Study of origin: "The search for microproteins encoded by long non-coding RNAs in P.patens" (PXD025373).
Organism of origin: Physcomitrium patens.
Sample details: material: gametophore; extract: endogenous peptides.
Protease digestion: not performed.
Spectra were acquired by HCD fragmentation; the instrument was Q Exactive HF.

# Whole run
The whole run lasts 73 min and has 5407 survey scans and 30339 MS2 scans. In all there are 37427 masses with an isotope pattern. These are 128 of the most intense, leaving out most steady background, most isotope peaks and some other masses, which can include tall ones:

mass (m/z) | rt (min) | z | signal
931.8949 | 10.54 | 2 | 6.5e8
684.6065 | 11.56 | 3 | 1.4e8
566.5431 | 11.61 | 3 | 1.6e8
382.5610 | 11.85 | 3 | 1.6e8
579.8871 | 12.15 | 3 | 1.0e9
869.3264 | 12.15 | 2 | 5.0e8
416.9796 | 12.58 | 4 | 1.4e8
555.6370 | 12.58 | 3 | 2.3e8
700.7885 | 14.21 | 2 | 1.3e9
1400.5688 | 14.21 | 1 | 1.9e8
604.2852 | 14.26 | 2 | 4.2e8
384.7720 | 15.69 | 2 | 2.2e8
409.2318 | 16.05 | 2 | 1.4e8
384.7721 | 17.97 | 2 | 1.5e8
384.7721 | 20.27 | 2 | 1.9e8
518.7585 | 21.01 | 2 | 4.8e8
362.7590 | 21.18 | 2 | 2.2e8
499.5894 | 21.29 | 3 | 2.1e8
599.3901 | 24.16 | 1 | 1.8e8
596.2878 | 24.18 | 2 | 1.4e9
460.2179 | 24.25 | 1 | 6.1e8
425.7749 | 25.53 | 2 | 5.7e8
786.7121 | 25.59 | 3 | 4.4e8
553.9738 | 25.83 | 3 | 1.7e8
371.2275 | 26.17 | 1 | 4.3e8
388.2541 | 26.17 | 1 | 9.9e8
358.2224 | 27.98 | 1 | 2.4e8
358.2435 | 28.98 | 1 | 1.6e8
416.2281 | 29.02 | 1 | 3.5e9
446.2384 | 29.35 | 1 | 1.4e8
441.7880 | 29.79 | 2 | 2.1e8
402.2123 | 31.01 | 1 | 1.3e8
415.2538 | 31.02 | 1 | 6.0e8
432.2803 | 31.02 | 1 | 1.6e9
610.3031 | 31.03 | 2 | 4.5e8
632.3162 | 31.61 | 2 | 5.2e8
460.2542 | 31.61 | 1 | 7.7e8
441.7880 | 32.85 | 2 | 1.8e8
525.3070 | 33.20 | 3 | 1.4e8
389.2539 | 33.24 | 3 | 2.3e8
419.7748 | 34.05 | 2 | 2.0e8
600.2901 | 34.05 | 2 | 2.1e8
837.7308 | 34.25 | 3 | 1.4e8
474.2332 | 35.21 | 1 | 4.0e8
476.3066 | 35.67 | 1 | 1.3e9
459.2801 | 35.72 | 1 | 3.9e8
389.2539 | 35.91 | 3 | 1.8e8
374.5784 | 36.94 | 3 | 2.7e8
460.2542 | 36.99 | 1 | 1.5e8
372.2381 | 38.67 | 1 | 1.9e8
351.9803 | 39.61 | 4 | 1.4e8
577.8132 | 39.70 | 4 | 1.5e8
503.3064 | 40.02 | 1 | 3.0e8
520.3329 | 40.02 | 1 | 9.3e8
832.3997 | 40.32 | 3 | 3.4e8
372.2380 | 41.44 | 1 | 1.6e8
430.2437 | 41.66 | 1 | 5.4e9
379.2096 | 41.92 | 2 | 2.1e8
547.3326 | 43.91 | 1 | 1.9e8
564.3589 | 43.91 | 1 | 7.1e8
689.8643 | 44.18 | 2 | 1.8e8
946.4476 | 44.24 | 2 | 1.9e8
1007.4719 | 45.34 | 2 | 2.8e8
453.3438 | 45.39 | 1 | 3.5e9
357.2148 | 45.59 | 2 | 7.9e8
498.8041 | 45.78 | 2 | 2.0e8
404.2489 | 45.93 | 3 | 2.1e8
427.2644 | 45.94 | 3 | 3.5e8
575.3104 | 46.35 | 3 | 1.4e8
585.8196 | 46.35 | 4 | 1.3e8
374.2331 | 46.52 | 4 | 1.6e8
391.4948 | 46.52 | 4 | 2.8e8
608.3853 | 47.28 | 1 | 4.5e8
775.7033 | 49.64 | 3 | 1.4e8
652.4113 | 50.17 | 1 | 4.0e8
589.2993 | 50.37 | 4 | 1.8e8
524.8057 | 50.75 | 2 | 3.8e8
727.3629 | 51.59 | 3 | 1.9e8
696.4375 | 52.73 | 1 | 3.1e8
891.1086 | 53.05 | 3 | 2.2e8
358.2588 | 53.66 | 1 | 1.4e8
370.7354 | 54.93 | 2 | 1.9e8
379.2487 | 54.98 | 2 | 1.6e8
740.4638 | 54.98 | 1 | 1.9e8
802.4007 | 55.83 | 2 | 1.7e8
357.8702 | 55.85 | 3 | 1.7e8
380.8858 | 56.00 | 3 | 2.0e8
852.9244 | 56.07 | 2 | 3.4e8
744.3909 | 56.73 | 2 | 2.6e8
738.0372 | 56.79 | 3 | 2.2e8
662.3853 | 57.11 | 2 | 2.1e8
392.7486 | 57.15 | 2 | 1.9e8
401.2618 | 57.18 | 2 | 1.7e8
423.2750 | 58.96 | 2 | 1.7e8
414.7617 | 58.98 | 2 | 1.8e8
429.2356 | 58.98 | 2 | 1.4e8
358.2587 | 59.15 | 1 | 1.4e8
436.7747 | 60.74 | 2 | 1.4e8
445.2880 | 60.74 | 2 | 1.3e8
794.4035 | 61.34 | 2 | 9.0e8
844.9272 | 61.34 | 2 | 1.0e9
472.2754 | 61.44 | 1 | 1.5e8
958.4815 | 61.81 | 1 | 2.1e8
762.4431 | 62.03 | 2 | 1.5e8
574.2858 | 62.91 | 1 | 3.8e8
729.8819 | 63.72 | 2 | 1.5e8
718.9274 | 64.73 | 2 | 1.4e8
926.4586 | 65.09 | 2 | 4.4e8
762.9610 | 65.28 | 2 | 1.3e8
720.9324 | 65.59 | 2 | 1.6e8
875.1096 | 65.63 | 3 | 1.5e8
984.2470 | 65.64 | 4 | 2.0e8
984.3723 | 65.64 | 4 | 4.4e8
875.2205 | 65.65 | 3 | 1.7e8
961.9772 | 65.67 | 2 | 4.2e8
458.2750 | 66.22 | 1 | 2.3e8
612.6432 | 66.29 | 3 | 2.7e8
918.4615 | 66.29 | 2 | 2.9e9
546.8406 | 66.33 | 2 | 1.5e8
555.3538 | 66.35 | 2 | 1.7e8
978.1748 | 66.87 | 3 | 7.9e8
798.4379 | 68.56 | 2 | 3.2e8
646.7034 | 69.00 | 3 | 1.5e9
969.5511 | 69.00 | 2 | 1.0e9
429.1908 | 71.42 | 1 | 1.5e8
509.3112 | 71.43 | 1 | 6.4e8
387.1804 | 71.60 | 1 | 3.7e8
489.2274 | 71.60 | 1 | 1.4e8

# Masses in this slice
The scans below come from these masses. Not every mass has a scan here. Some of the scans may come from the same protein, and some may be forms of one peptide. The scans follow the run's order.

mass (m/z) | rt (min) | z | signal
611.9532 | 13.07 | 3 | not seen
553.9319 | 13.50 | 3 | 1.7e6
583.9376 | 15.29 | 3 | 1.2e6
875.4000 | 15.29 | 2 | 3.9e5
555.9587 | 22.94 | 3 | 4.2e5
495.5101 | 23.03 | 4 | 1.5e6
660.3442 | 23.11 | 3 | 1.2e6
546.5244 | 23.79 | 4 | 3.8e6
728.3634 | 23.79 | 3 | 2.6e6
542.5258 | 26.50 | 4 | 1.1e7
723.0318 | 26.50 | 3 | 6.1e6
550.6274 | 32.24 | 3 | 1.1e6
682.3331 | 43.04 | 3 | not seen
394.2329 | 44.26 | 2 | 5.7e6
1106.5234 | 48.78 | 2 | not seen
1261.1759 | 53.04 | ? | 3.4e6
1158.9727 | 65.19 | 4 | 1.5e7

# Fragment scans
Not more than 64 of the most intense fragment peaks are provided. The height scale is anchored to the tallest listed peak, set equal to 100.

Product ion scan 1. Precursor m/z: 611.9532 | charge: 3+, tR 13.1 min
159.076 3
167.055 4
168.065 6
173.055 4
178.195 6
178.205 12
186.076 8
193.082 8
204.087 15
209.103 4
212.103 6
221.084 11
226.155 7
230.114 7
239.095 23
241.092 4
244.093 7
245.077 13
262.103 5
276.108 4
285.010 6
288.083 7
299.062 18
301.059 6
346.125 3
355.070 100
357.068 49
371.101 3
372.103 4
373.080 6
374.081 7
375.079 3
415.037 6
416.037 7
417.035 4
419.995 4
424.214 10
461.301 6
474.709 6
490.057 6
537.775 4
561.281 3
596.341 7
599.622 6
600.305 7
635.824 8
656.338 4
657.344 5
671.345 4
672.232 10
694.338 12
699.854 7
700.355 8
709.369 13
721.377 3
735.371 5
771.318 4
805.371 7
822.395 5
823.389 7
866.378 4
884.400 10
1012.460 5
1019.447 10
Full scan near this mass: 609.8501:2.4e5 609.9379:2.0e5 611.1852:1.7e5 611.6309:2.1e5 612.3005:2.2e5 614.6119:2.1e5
Labelled peaks: 173.06 [b2], 193.08 [y2], 288.08 [b3], 694.34 [y8], 709.37 [y14++], 771.32 [b7], 805.37 [y9-NH3], 822.40 [y9], 884.40 [b8], 1012.46 [b9]
Candidate: GDDEPKELQQGGKSTASS - probable
Protein: Uncharacterized protein (PHYPA_013642, A0A2K1JYC3)

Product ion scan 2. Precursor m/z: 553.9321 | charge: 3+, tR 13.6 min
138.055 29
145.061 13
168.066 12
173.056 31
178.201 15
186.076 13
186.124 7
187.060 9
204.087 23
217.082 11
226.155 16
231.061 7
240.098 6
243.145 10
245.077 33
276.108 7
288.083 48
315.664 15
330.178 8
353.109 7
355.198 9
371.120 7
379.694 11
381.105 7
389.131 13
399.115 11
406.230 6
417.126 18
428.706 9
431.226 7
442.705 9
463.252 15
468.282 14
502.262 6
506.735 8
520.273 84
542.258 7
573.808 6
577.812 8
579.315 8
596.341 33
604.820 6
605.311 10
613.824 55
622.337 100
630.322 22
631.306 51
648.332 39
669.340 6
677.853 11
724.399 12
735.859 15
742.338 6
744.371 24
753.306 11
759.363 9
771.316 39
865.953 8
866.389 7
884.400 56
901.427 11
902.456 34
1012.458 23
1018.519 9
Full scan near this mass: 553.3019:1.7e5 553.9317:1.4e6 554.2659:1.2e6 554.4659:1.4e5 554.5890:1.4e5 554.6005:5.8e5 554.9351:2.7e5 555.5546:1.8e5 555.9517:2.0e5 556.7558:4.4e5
Relative to scan 1, this peptide measures about 174.06 Da lighter. Recurring here: that scan's b2, b3, b7, b8 and b9. Shifted by that mass, divided by the ion's charge: scan 1's y8 to 520.27 (y6 here), y9 to 648.33 (y7 here), y14++ to 622.34 (y12++ here).
Labelled peaks: 145.06 [a2], 173.06 [b2], 186.12 [int(GK)], 217.08 [int(DE-CO)], 226.16 [int(PK)], 231.06 [int(DD)], 243.15 [int(GGK)], 245.08 [int(DE)], 288.08 [b3], 315.66 [y7-H2O++], 330.18 [int(GGKS)], 355.20 [int(EPK)], 379.69 [y8-H2O++], 389.13 [a4], 399.12 [b4-H2O], 406.23 [y4], 417.13 [b4], 442.71 [b8++], 463.25 [y5], 468.28 [int(PKEL)], 502.26 [y6-H2O], 506.74 [b9++], 520.27 [y6], 573.81 [y11++], 596.34 [int(PKELQ)], 613.82 [y12-NH3++], 622.34 [y12++], 630.32 [y7-H2O], 631.31 [y7-NH3], 648.33 [y7], 677.85 [y13-H2O++], 724.40 [int(PKELQQ)], 735.86 [y14-NH3++], 744.37 [y14++], 753.31 [b7-H2O], 759.36 [y8-NH3], 771.32 [b7], 866.39 [b8-H2O], 884.40 [b8], 1012.46 [b9], 1018.52 [y10]
Candidate: GDDEPKELQQGGKSTA - secure
Protein: Uncharacterized protein (PHYPA_013642, A0A2K1JYC3)

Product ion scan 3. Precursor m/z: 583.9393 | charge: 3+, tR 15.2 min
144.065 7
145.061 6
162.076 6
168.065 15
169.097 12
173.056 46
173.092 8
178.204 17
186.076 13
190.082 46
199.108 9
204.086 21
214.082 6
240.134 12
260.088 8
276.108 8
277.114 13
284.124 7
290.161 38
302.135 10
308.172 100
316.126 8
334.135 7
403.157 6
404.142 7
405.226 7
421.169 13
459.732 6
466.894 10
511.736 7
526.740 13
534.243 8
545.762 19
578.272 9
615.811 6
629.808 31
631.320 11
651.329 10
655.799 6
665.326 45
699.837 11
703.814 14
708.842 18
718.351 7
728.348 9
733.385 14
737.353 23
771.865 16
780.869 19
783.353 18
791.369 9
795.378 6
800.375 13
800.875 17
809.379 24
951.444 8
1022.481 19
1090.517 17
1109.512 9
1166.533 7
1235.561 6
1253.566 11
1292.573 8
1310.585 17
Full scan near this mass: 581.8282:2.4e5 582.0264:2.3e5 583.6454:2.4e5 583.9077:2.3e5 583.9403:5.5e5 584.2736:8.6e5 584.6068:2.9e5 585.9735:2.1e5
Labelled peaks: 145.06 [int(SG)], 169.10 [int(PA)], 173.06 [y2-NH3], 190.08 [y2], 240.13 [int(PAA)], 260.09 [y3-NH3], 277.11 [y3], 284.12 [int(DPA)], 290.16 [b3-H2O], 308.17 [b3], 316.13 [y4-H2O], 334.14 [y4], 403.16 [y5-H2O], 404.14 [y5-NH3], 405.23 [b4], 421.17 [y5], 545.76 [b10++], 629.81 [b12++], 631.32 [b6], 665.33 [b13++], 699.84 [b14-H2O++], 708.84 [b14++], 718.35 [b7], 728.35 [b15-H2O++], 737.35 [b15++], 771.87 [b16-H2O++], 780.87 [b16++], 800.38 [b17-H2O++], 800.88 [b17-H2O++ M+1], 809.38 [b17++], 1090.52 [b10]
Candidate: GLHPPESKEDPAASGSGN - secure
Protein: Plasma membrane ATPase (LOC112277771, A0A2K1ICC3)

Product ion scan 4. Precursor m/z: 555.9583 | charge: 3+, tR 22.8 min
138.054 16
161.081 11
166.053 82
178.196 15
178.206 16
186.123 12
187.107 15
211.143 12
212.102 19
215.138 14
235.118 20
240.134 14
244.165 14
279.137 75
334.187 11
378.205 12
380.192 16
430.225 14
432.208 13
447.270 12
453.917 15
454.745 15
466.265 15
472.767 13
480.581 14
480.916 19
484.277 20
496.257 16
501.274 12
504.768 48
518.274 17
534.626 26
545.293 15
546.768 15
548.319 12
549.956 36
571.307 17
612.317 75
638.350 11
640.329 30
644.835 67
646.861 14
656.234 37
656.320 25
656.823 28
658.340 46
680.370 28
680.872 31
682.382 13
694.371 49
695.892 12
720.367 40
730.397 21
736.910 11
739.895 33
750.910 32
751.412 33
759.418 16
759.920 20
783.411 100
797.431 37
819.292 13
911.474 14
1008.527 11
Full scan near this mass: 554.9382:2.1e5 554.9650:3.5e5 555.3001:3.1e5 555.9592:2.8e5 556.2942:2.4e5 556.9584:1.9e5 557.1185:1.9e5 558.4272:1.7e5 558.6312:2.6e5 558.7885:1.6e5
Labelled peaks: 166.05 [y1], 186.12 [int(GK)], 212.10 [int(PN)], 215.14 [y2-CH4SO], 235.12 [int(PH)], 279.14 [y2], 334.19 [int(PHV)], 378.21 [y3], 432.21 [int(KESS)], 447.27 [int(PHVL)], 466.27 [b4-H2O], 472.77 [y9-CH4SO++], 480.58 [y13+++], 480.92 [y13+++ M+1], 484.28 [b4], 496.26 [y9-NH3++], 504.77 [y9++], 518.27 [y14+++], 534.63 [p-CH4SO+++], 548.32 [y5-CH4SO], 549.96 [p-H2O+++], 571.31 [b5], 612.32 [y5], 640.33 [b6-H2O], 644.84 [b12++], 656.32 [y12++], 656.82 [y12++ M+1], 658.34 [b6], 694.37 [b13++], 720.37 [y13++], 750.91 [b14++], 751.41 [b14++ M+1], 797.43 [y7], 911.47 [y8], 1008.53 [y9]
Candidate: (+42.01)-AIKESSPNGKPHVLM(+15.99) - secure
Protein: Uncharacterized protein (LOC112280559, A9RBI7)

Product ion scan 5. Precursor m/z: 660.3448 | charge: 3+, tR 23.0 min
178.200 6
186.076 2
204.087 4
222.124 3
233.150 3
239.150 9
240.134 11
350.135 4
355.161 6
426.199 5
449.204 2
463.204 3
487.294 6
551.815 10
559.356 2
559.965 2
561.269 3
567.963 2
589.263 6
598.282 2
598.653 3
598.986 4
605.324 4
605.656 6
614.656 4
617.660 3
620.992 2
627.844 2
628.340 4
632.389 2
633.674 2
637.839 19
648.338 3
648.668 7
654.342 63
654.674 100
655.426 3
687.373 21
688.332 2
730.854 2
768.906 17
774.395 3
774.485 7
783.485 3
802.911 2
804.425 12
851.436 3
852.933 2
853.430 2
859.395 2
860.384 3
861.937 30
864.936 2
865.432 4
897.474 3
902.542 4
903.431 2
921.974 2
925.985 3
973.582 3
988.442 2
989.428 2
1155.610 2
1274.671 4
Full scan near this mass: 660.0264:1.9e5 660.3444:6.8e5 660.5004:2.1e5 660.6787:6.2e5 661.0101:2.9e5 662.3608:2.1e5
Labelled peaks: 233.15 [y2], 239.15 [b2-H2O], 240.13 [b2-NH3], 350.14 [int(DAY)], 355.16 [b3-NH3], 426.20 [b4-NH3], 449.20 [int(DAYV)], 487.29 [y9++], 551.82 [y10++], 559.36 [y5], 589.26 [b5-NH3], 617.66 [y17+++], 637.84 [y12++], 654.34 [p-H2O+++], 654.67 [p-NH3+++], 687.37 [y13++], 688.33 [b6-NH3], 768.91 [y14++], 774.49 [y7], 804.43 [y15++], 852.93 [y16-H2O++], 853.43 [y16-NH3++], 859.40 [b8-H2O], 860.38 [b8-NH3], 861.94 [y16++], 864.94 [b16-H2O++], 865.43 [b16-NH3++], 902.54 [y8], 921.97 [b17-NH3++], 925.99 [y17++], 973.58 [y9], 988.44 [b9-H2O], 989.43 [b9-NH3], 1274.67 [y12]
Candidate: QKDAYVGDEAQSKRGILT - secure
Protein: Actin 3 (Act3, Q6TYS1)

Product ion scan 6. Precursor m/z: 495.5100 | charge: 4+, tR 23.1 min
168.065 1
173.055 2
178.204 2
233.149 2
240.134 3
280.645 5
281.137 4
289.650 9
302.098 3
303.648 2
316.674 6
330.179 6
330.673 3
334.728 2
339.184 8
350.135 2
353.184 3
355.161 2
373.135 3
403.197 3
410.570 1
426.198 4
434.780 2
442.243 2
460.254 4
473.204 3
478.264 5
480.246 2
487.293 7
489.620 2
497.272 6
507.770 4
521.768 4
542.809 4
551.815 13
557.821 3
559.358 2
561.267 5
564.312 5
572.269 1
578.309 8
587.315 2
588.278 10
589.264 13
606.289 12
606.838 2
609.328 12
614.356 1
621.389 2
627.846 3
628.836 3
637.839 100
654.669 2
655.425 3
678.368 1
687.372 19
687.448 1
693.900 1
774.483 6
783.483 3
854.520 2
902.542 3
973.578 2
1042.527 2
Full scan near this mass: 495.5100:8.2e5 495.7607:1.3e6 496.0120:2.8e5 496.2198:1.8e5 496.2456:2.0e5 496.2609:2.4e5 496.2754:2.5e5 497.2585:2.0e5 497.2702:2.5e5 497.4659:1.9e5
The same neutral mass as scan 5, at another charge and at about the same time. The peaks in common include that scan's y5, y7, y8, y9, y9++, y10++, y12++ and y13++.
Labelled peaks: 173.06 [int(GD)], 233.15 [y2], 240.13 [b2-NH3], 302.10 [int(GDE)], 303.65 [b5++], 350.14 [int(DAY)], 353.18 [b6++], 355.16 [b3-NH3], 373.14 [int(GDEA)], 426.20 [b4-NH3], 487.29 [y9++], 542.81 [y10-H2O++], 551.82 [y10++], 559.36 [y5], 588.28 [b5-H2O], 589.26 [b5-NH3], 606.29 [b5], 609.33 [y11++], 628.84 [y12-H2O++], 637.84 [y12++], 678.37 [y13-H2O++], 687.37 [y13++], 687.45 [y6], 774.48 [y7], 902.54 [y8], 973.58 [y9]
Candidate: QKDAYVGDEAQSKRGILT - secure
Protein: Actin 3 (Act3, Q6TYS1)

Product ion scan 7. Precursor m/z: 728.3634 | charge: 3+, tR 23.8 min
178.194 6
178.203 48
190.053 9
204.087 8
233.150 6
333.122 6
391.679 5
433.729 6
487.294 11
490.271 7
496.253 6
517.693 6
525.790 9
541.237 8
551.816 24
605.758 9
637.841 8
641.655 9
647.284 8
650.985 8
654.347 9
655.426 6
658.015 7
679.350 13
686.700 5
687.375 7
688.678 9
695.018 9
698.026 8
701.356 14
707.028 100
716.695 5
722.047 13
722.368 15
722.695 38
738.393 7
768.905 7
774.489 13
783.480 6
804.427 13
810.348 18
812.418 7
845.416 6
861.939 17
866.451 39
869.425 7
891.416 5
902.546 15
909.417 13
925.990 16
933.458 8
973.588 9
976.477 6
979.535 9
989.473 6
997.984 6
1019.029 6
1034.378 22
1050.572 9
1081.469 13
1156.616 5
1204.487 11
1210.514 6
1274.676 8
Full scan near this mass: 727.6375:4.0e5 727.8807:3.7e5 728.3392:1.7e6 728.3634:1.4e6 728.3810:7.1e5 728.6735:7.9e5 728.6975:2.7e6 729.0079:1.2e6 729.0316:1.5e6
Compared with scan 5, the neutral mass is about 204.06 Da heavier. Recurring here: that scan's y10++, y12, y12++, y13++, y14++, y15++, y16++ and y17++.
Labelled peaks: 233.15 [y2], 333.12 [b3], 487.29 [y9++], 541.24 [b10++], 551.82 [y10++], 605.76 [b11++], 637.84 [y12++], 647.28 [b6], 679.35 [y19+++], 687.38 [y13++], 722.37 [p-H2O+++], 722.70 [p-NH3+++], 768.91 [y14++], 774.49 [y7], 804.43 [y15++], 810.35 [b7], 845.42 [b8-CH4SO], 861.94 [y16++], 902.55 [y8], 909.42 [b8], 925.99 [y17++], 973.59 [y9], 1081.47 [b10], 1210.51 [b11], 1274.68 [y12]
Candidate: M(+15.99)GQKDAYVGDEAQSKRGILT - secure
Protein: Actin 3 (Act3, Q6TYS1)

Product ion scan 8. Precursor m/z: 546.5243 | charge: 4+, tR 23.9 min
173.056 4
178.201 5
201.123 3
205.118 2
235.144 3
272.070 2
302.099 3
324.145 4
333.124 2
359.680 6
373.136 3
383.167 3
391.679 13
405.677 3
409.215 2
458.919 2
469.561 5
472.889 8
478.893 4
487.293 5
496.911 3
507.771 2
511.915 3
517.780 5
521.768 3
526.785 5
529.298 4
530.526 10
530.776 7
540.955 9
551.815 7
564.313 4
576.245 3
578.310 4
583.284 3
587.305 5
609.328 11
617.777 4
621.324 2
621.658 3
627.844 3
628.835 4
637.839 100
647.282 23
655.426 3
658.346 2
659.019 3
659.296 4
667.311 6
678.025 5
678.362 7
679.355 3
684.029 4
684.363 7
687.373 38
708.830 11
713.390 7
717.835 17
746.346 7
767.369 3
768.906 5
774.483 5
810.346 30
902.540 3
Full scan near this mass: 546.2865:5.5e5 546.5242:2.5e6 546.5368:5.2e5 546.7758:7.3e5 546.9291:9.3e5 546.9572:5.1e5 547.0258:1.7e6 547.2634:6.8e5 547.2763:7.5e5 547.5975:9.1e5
Same neutral mass as scan 7, in a different charge state and at about the same time. Recurring here: scan 7's y7, y8, y9++, y10++, y12++, y13++, y14++ and y19+++.
Labelled peaks: 173.06 [int(GD)], 302.10 [int(GDE)], 324.15 [b6++], 333.12 [b3], 373.14 [int(GDEA)], 405.68 [b7++], 487.29 [y9++], 530.53 [p-CH4SO++++], 530.78 [p-CH4SO++++ M+1], 551.82 [y10++], 576.25 [b5], 583.28 [b6-CH4SO], 609.33 [y11++], 628.84 [y12-H2O++], 637.84 [y12++], 647.28 [b6], 678.36 [y13-H2O++], 679.36 [y19+++], 687.37 [y13++], 746.35 [b7-CH4SO], 768.91 [y14++], 774.48 [y7], 810.35 [b7], 902.54 [y8]
Candidate: M(+15.99)GQKDAYVGDEAQSKRGILT - secure
Protein: Actin 3 (Act3, Q6TYS1)

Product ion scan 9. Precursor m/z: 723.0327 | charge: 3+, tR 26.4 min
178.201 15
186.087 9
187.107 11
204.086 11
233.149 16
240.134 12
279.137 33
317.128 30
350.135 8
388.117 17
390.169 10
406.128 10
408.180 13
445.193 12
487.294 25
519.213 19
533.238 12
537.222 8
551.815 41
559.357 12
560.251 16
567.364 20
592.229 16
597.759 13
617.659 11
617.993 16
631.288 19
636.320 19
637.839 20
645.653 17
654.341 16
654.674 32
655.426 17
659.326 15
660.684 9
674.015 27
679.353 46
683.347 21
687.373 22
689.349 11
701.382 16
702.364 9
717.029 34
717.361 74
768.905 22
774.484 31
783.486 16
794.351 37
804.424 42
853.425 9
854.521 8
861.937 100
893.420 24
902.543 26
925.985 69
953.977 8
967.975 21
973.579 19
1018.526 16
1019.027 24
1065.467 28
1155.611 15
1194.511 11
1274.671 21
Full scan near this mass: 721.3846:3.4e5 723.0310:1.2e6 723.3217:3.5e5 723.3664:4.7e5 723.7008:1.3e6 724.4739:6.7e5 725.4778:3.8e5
Compared with scan 8, the neutral mass is about 15.99 Da lighter. The peaks in common include that scan's y7, y8, y9++, y10++, y12++, y13++, y14++ and y19+++. Moved by the same mass: scan 8's b3 to 317.13, b5 to 560.25, b6 to 631.29, b7 to 794.35.
Labelled peaks: 186.09 [int(GQ)], 233.15 [y2], 317.13 [b3], 350.14 [int(DAY)], 487.29 [y9++], 533.24 [b10++], 551.82 [y10++], 559.36 [y5], 560.25 [b5], 597.76 [b11++], 617.66 [y17+++], 617.99 [y17+++ M+1], 631.29 [b6], 637.84 [y12++], 679.35 [y19+++], 687.37 [y13++], 717.03 [p-H2O+++], 717.36 [p-NH3+++], 768.91 [y14++], 774.48 [y7], 794.35 [b7], 804.42 [y15++], 853.43 [y16-NH3++], 861.94 [y16++], 893.42 [b8], 902.54 [y8], 925.99 [y17++], 967.98 [b18++], 973.58 [y9], 1018.53 [y19++], 1019.03 [y19++ M+1], 1065.47 [b10], 1194.51 [b11], 1274.67 [y12]
Candidate: MGQKDAYVGDEAQSKRGILT - secure
Protein: Actin 3 (Act3, Q6TYS1)

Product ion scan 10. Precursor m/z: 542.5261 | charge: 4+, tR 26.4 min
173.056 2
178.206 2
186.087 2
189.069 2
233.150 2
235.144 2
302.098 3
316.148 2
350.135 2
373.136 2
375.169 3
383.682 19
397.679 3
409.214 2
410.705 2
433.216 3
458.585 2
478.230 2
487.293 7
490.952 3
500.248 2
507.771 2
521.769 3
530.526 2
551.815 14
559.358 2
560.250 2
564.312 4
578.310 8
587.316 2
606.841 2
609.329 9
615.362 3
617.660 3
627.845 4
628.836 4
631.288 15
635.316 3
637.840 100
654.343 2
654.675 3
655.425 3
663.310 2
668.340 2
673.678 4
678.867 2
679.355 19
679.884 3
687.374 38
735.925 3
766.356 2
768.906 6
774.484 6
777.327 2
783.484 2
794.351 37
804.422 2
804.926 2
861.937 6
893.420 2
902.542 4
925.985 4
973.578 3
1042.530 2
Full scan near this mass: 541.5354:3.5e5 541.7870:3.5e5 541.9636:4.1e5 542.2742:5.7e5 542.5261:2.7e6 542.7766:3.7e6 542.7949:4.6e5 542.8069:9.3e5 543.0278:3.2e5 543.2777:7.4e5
The same neutral mass as scan 9, in a different charge state and at about the same time. The peaks in common include that scan's y12++, y13++, y14++, y15++, y16++, y17++, y17+++ and y19+++.
Labelled peaks: 173.06 [int(GD)], 186.09 [int(GQ)], 189.07 [b2], 233.15 [y2], 302.10 [int(GDE)], 316.15 [b6++], 350.14 [int(DAY)], 373.14 [int(GDEA)], 397.68 [b7++], 458.59 [y13+++], 478.23 [int(KDAY)], 487.29 [y9++], 551.82 [y10++], 559.36 [y5], 560.25 [b5], 609.33 [y11++], 617.66 [y17+++], 628.84 [y12-H2O++], 631.29 [b6], 637.84 [y12++], 679.36 [y19+++], 687.37 [y13++], 766.36 [a7], 768.91 [y14++], 774.48 [y7], 777.33 [b7-NH3], 794.35 [b7], 804.42 [y15++], 804.93 [y15++ M+1], 861.94 [y16++], 893.42 [b8], 902.54 [y8], 925.99 [y17++], 973.58 [y9]
Candidate: MGQKDAYVGDEAQSKRGILT - secure
Protein: Actin 3 (Act3, Q6TYS1)

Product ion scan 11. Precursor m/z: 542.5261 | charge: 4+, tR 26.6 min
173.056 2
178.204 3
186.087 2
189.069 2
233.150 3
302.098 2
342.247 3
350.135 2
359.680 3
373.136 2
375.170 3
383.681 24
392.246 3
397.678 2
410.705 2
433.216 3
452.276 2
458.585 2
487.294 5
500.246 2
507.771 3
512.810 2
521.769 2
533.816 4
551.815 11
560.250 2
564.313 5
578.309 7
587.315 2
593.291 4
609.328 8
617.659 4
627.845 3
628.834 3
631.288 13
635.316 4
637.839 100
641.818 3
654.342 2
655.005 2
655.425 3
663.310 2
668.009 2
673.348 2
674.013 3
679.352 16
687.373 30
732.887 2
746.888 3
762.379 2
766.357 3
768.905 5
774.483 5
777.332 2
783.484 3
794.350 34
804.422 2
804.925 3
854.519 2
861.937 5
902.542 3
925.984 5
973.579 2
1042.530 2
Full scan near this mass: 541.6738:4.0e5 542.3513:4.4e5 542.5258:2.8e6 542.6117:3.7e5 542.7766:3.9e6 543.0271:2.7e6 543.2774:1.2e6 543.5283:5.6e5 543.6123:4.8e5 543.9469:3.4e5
The same precursor as scan 10 and at about the same time. Recurring here: scan 10's y13++, y13+++, y14++, y15++, y16++, y17++, y17+++ and y19+++.
Labelled peaks: 173.06 [int(GD)], 186.09 [int(GQ)], 189.07 [b2], 233.15 [y2], 302.10 [int(GDE)], 350.14 [int(DAY)], 373.14 [int(GDEA)], 397.68 [b7++], 458.59 [y13+++], 487.29 [y9++], 551.82 [y10++], 560.25 [b5], 609.33 [y11++], 617.66 [y17+++], 628.83 [y12-H2O++], 631.29 [b6], 637.84 [y12++], 679.35 [y19+++], 687.37 [y13++], 766.36 [a7], 768.91 [y14++], 774.48 [y7], 777.33 [b7-NH3], 794.35 [b7], 804.42 [y15++], 804.93 [y15++ M+1], 861.94 [y16++], 902.54 [y8], 925.98 [y17++], 973.58 [y9]
Candidate: MGQKDAYVGDEAQSKRGILT - secure
Protein: Actin 3 (Act3, Q6TYS1)

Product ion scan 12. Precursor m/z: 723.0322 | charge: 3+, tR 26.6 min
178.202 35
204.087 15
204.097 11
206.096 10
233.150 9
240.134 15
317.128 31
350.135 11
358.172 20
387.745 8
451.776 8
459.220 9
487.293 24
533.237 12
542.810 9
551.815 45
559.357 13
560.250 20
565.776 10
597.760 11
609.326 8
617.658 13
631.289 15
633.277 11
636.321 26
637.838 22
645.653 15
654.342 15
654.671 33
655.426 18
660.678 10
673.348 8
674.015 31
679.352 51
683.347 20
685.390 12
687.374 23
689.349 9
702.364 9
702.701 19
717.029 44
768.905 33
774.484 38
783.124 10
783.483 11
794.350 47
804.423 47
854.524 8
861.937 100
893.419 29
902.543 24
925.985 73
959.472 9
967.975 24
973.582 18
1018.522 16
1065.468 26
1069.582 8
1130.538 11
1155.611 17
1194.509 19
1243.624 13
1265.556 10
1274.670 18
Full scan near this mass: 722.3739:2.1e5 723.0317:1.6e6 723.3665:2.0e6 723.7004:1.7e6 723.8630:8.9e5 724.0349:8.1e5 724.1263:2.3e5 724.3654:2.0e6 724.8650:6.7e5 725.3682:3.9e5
The same neutral mass as scan 10, in a different charge state and at about the same time. Shared peaks include scan 10's y12++, y13++, y14++, y15++, y16++, y17++, y17+++ and y19+++.
Labelled peaks: 233.15 [y2], 317.13 [b3], 350.14 [int(DAY)], 387.75 [y7++], 451.78 [y8++], 487.29 [y9++], 533.24 [b10++], 542.81 [y10-H2O++], 551.82 [y10++], 559.36 [y5], 560.25 [b5], 597.76 [b11++], 609.33 [y11++], 617.66 [y17+++], 631.29 [b6], 633.28 [b12++], 637.84 [y12++], 679.35 [y19+++], 687.37 [y13++], 717.03 [p-H2O+++], 768.91 [y14++], 774.48 [y7], 794.35 [b7], 804.42 [y15++], 861.94 [y16++], 893.42 [b8], 902.54 [y8], 925.99 [y17++], 967.98 [b18++], 973.58 [y9], 1018.52 [y19++], 1065.47 [b10], 1194.51 [b11], 1265.56 [b12], 1274.67 [y12]
Candidate: MGQKDAYVGDEAQSKRGILT - secure
Protein: Actin 3 (Act3, Q6TYS1)

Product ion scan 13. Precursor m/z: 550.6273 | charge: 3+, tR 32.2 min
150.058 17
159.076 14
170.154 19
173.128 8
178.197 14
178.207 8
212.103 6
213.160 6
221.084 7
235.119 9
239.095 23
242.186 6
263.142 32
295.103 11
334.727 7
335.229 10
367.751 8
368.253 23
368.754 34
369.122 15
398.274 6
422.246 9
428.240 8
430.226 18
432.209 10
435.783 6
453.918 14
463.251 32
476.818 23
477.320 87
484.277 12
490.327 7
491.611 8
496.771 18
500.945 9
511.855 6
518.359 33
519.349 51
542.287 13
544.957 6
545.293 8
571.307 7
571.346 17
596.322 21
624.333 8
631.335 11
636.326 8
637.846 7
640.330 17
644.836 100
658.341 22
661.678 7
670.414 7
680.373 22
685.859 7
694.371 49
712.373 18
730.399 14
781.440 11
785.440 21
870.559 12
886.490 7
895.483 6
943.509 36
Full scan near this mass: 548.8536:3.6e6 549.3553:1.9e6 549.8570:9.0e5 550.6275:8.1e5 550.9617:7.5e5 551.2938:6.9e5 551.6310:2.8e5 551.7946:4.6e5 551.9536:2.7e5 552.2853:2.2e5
Against scan 4, this peptide measures about 15.99 Da lighter. Recurring here: scan 4's b4, b5, b6, b12++ and b13++. Shifted by that mass: scan 4's y1 to 150.06, y2 to 263.14, y5 to 596.32, y7 to 781.44, y8 to 895.48.
Labelled peaks: 150.06 [y1], 263.14 [y2], 432.21 [int(KESS)], 484.28 [b4], 496.77 [y9++], 544.96 [p-NH3+++], 545.29 [p-NH3+++ M+1], 571.31 [b5], 596.32 [y5], 631.34 [int(PNGKPH)], 636.33 [b12-NH3++], 640.33 [b6-H2O], 644.84 [b12++], 658.34 [b6], 685.86 [b13-NH3++], 694.37 [b13++], 712.37 [y13++], 781.44 [y7], 895.48 [y8]
Candidate: (+42.01)-AIKESSPNGKPHVLM - secure
Protein: Uncharacterized protein (LOC112280559, A9RBI7)

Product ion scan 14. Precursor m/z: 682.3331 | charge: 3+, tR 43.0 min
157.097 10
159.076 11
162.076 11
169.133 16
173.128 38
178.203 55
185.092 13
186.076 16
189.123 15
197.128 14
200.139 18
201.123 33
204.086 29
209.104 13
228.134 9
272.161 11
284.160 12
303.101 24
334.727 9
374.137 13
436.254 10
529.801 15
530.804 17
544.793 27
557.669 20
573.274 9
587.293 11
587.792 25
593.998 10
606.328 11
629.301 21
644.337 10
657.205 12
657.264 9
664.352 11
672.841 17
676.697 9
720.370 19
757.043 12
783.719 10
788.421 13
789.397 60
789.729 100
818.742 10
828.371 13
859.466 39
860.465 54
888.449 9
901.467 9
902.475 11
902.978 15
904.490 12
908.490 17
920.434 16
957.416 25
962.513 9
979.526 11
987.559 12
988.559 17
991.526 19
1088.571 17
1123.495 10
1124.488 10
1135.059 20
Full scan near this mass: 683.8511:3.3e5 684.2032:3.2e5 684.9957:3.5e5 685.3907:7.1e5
Labelled peaks: 544.79 [y11++], 606.33 [y6], 720.37 [y7], 828.37 [b9], 904.49 [y9], 957.42 [b10], 991.53 [y10], 1088.57 [y11], 1123.50 [b12-H2O]
Candidate: APASDSAVEEPSLANTGAVMK - probable
Protein: Chalcone synthase (LOC112291689, A0A2K1JIJ3)

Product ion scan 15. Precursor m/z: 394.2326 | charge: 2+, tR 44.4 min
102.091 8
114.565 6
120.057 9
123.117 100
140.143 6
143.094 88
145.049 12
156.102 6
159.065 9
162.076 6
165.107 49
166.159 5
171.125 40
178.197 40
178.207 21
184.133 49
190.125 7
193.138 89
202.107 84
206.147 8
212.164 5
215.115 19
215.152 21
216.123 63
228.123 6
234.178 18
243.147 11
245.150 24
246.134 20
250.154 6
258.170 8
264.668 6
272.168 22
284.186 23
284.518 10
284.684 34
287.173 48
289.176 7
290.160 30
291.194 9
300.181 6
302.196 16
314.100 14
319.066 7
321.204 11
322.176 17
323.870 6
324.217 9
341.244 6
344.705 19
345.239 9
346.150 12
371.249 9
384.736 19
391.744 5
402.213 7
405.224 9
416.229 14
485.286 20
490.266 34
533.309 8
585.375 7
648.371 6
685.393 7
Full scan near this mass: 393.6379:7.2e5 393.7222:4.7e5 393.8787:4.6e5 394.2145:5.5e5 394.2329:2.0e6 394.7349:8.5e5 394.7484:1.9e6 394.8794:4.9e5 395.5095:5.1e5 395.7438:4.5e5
Labelled peaks: -
Candidate: none found

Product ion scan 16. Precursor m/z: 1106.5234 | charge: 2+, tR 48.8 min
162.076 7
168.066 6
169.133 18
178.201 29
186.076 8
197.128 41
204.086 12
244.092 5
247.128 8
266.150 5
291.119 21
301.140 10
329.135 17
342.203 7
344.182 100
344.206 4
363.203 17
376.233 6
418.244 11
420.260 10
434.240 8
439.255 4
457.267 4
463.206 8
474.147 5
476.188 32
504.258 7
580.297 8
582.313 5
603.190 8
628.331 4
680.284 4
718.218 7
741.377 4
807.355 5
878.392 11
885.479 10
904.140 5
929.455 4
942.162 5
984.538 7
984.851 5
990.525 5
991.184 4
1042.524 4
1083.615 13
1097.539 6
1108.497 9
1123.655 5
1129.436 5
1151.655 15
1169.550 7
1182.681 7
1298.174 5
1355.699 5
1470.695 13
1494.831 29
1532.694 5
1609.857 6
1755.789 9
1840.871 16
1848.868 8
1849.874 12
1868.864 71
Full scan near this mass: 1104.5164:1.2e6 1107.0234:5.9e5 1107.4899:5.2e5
Labelled peaks: 169.13 [int(PV-CO)], 197.13 [int(PV)], 244.09 [int(EN)], 247.13 [y2], 344.18 [y3], 439.26 [y4-H2O], 457.27 [y4], 474.15 [b4], 603.19 [b5], 718.22 [b6], 878.39 [b16++], 885.48 [y8], 984.54 [y9], 1083.62 [y10], 1129.44 [b10], 1182.68 [y11], 1494.83 [y14], 1609.86 [y15], 1755.79 [b16], 1840.87 [a17], 1868.86 [b17]
Candidate: DDENEDPSQVVVRANSIPVE - secure
Protein: Hyaluronan/mRNA-binding protein domain-containing protein (LOC112293191, A9U338)

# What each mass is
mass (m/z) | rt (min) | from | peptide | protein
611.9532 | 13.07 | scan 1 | GDDEPKELQQGGKSTASS | Uncharacterized protein (A0A2K1JYC3)
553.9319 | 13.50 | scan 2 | GDDEPKELQQGGKSTA | Uncharacterized protein (A0A2K1JYC3)
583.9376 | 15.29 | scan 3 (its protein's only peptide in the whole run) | GLHPPESKEDPAASGSGN | Plasma membrane ATPase (A0A2K1ICC3) (rests on one peptide)
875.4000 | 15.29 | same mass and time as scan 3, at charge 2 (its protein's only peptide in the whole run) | GLHPPESKEDPAASGSGN | Plasma membrane ATPase (A0A2K1ICC3) (rests on one peptide)
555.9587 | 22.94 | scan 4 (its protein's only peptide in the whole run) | (+42.01)-AIKESSPNGKPHVLM(+15.99) | Uncharacterized protein (A9RBI7) (rests on one peptide)
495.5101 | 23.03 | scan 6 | QKDAYVGDEAQSKRGILT | Act3
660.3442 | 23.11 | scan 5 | QKDAYVGDEAQSKRGILT | Act3
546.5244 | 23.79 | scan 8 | M(+15.99)GQKDAYVGDEAQSKRGILT | Act3
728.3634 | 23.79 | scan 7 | M(+15.99)GQKDAYVGDEAQSKRGILT | Act3
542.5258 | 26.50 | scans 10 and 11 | MGQKDAYVGDEAQSKRGILT | Act3
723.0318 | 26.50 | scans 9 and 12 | MGQKDAYVGDEAQSKRGILT | Act3
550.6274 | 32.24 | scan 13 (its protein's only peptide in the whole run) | (+42.01)-AIKESSPNGKPHVLM | Uncharacterized protein (A9RBI7) (rests on one peptide)
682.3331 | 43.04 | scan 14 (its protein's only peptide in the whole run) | APASDSAVEEPSLANTGAVMK | Chalcone synthase (A0A2K1JIJ3) (rests on one peptide)
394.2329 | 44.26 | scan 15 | not assigned | -
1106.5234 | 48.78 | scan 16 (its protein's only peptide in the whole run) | DDENEDPSQVVVRANSIPVE | Hyaluronan/mRNA-binding protein domain-containing protein (A9U338) (rests on one peptide)
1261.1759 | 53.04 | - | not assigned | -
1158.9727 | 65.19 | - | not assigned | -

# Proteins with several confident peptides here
- Scans 1 and 2: 2 peptides of Uncharacterized protein (PHYPA_013642, A0A2K1JYC3). These scans cover residues 69-86 of its 170 residues.
- Scans 5, 6, 7, 8, 9, 10, 11 and 12: 2 peptides of Actin 3 (Act3, Q6TYS1). These scans cover residues 50-69 of its 378 residues.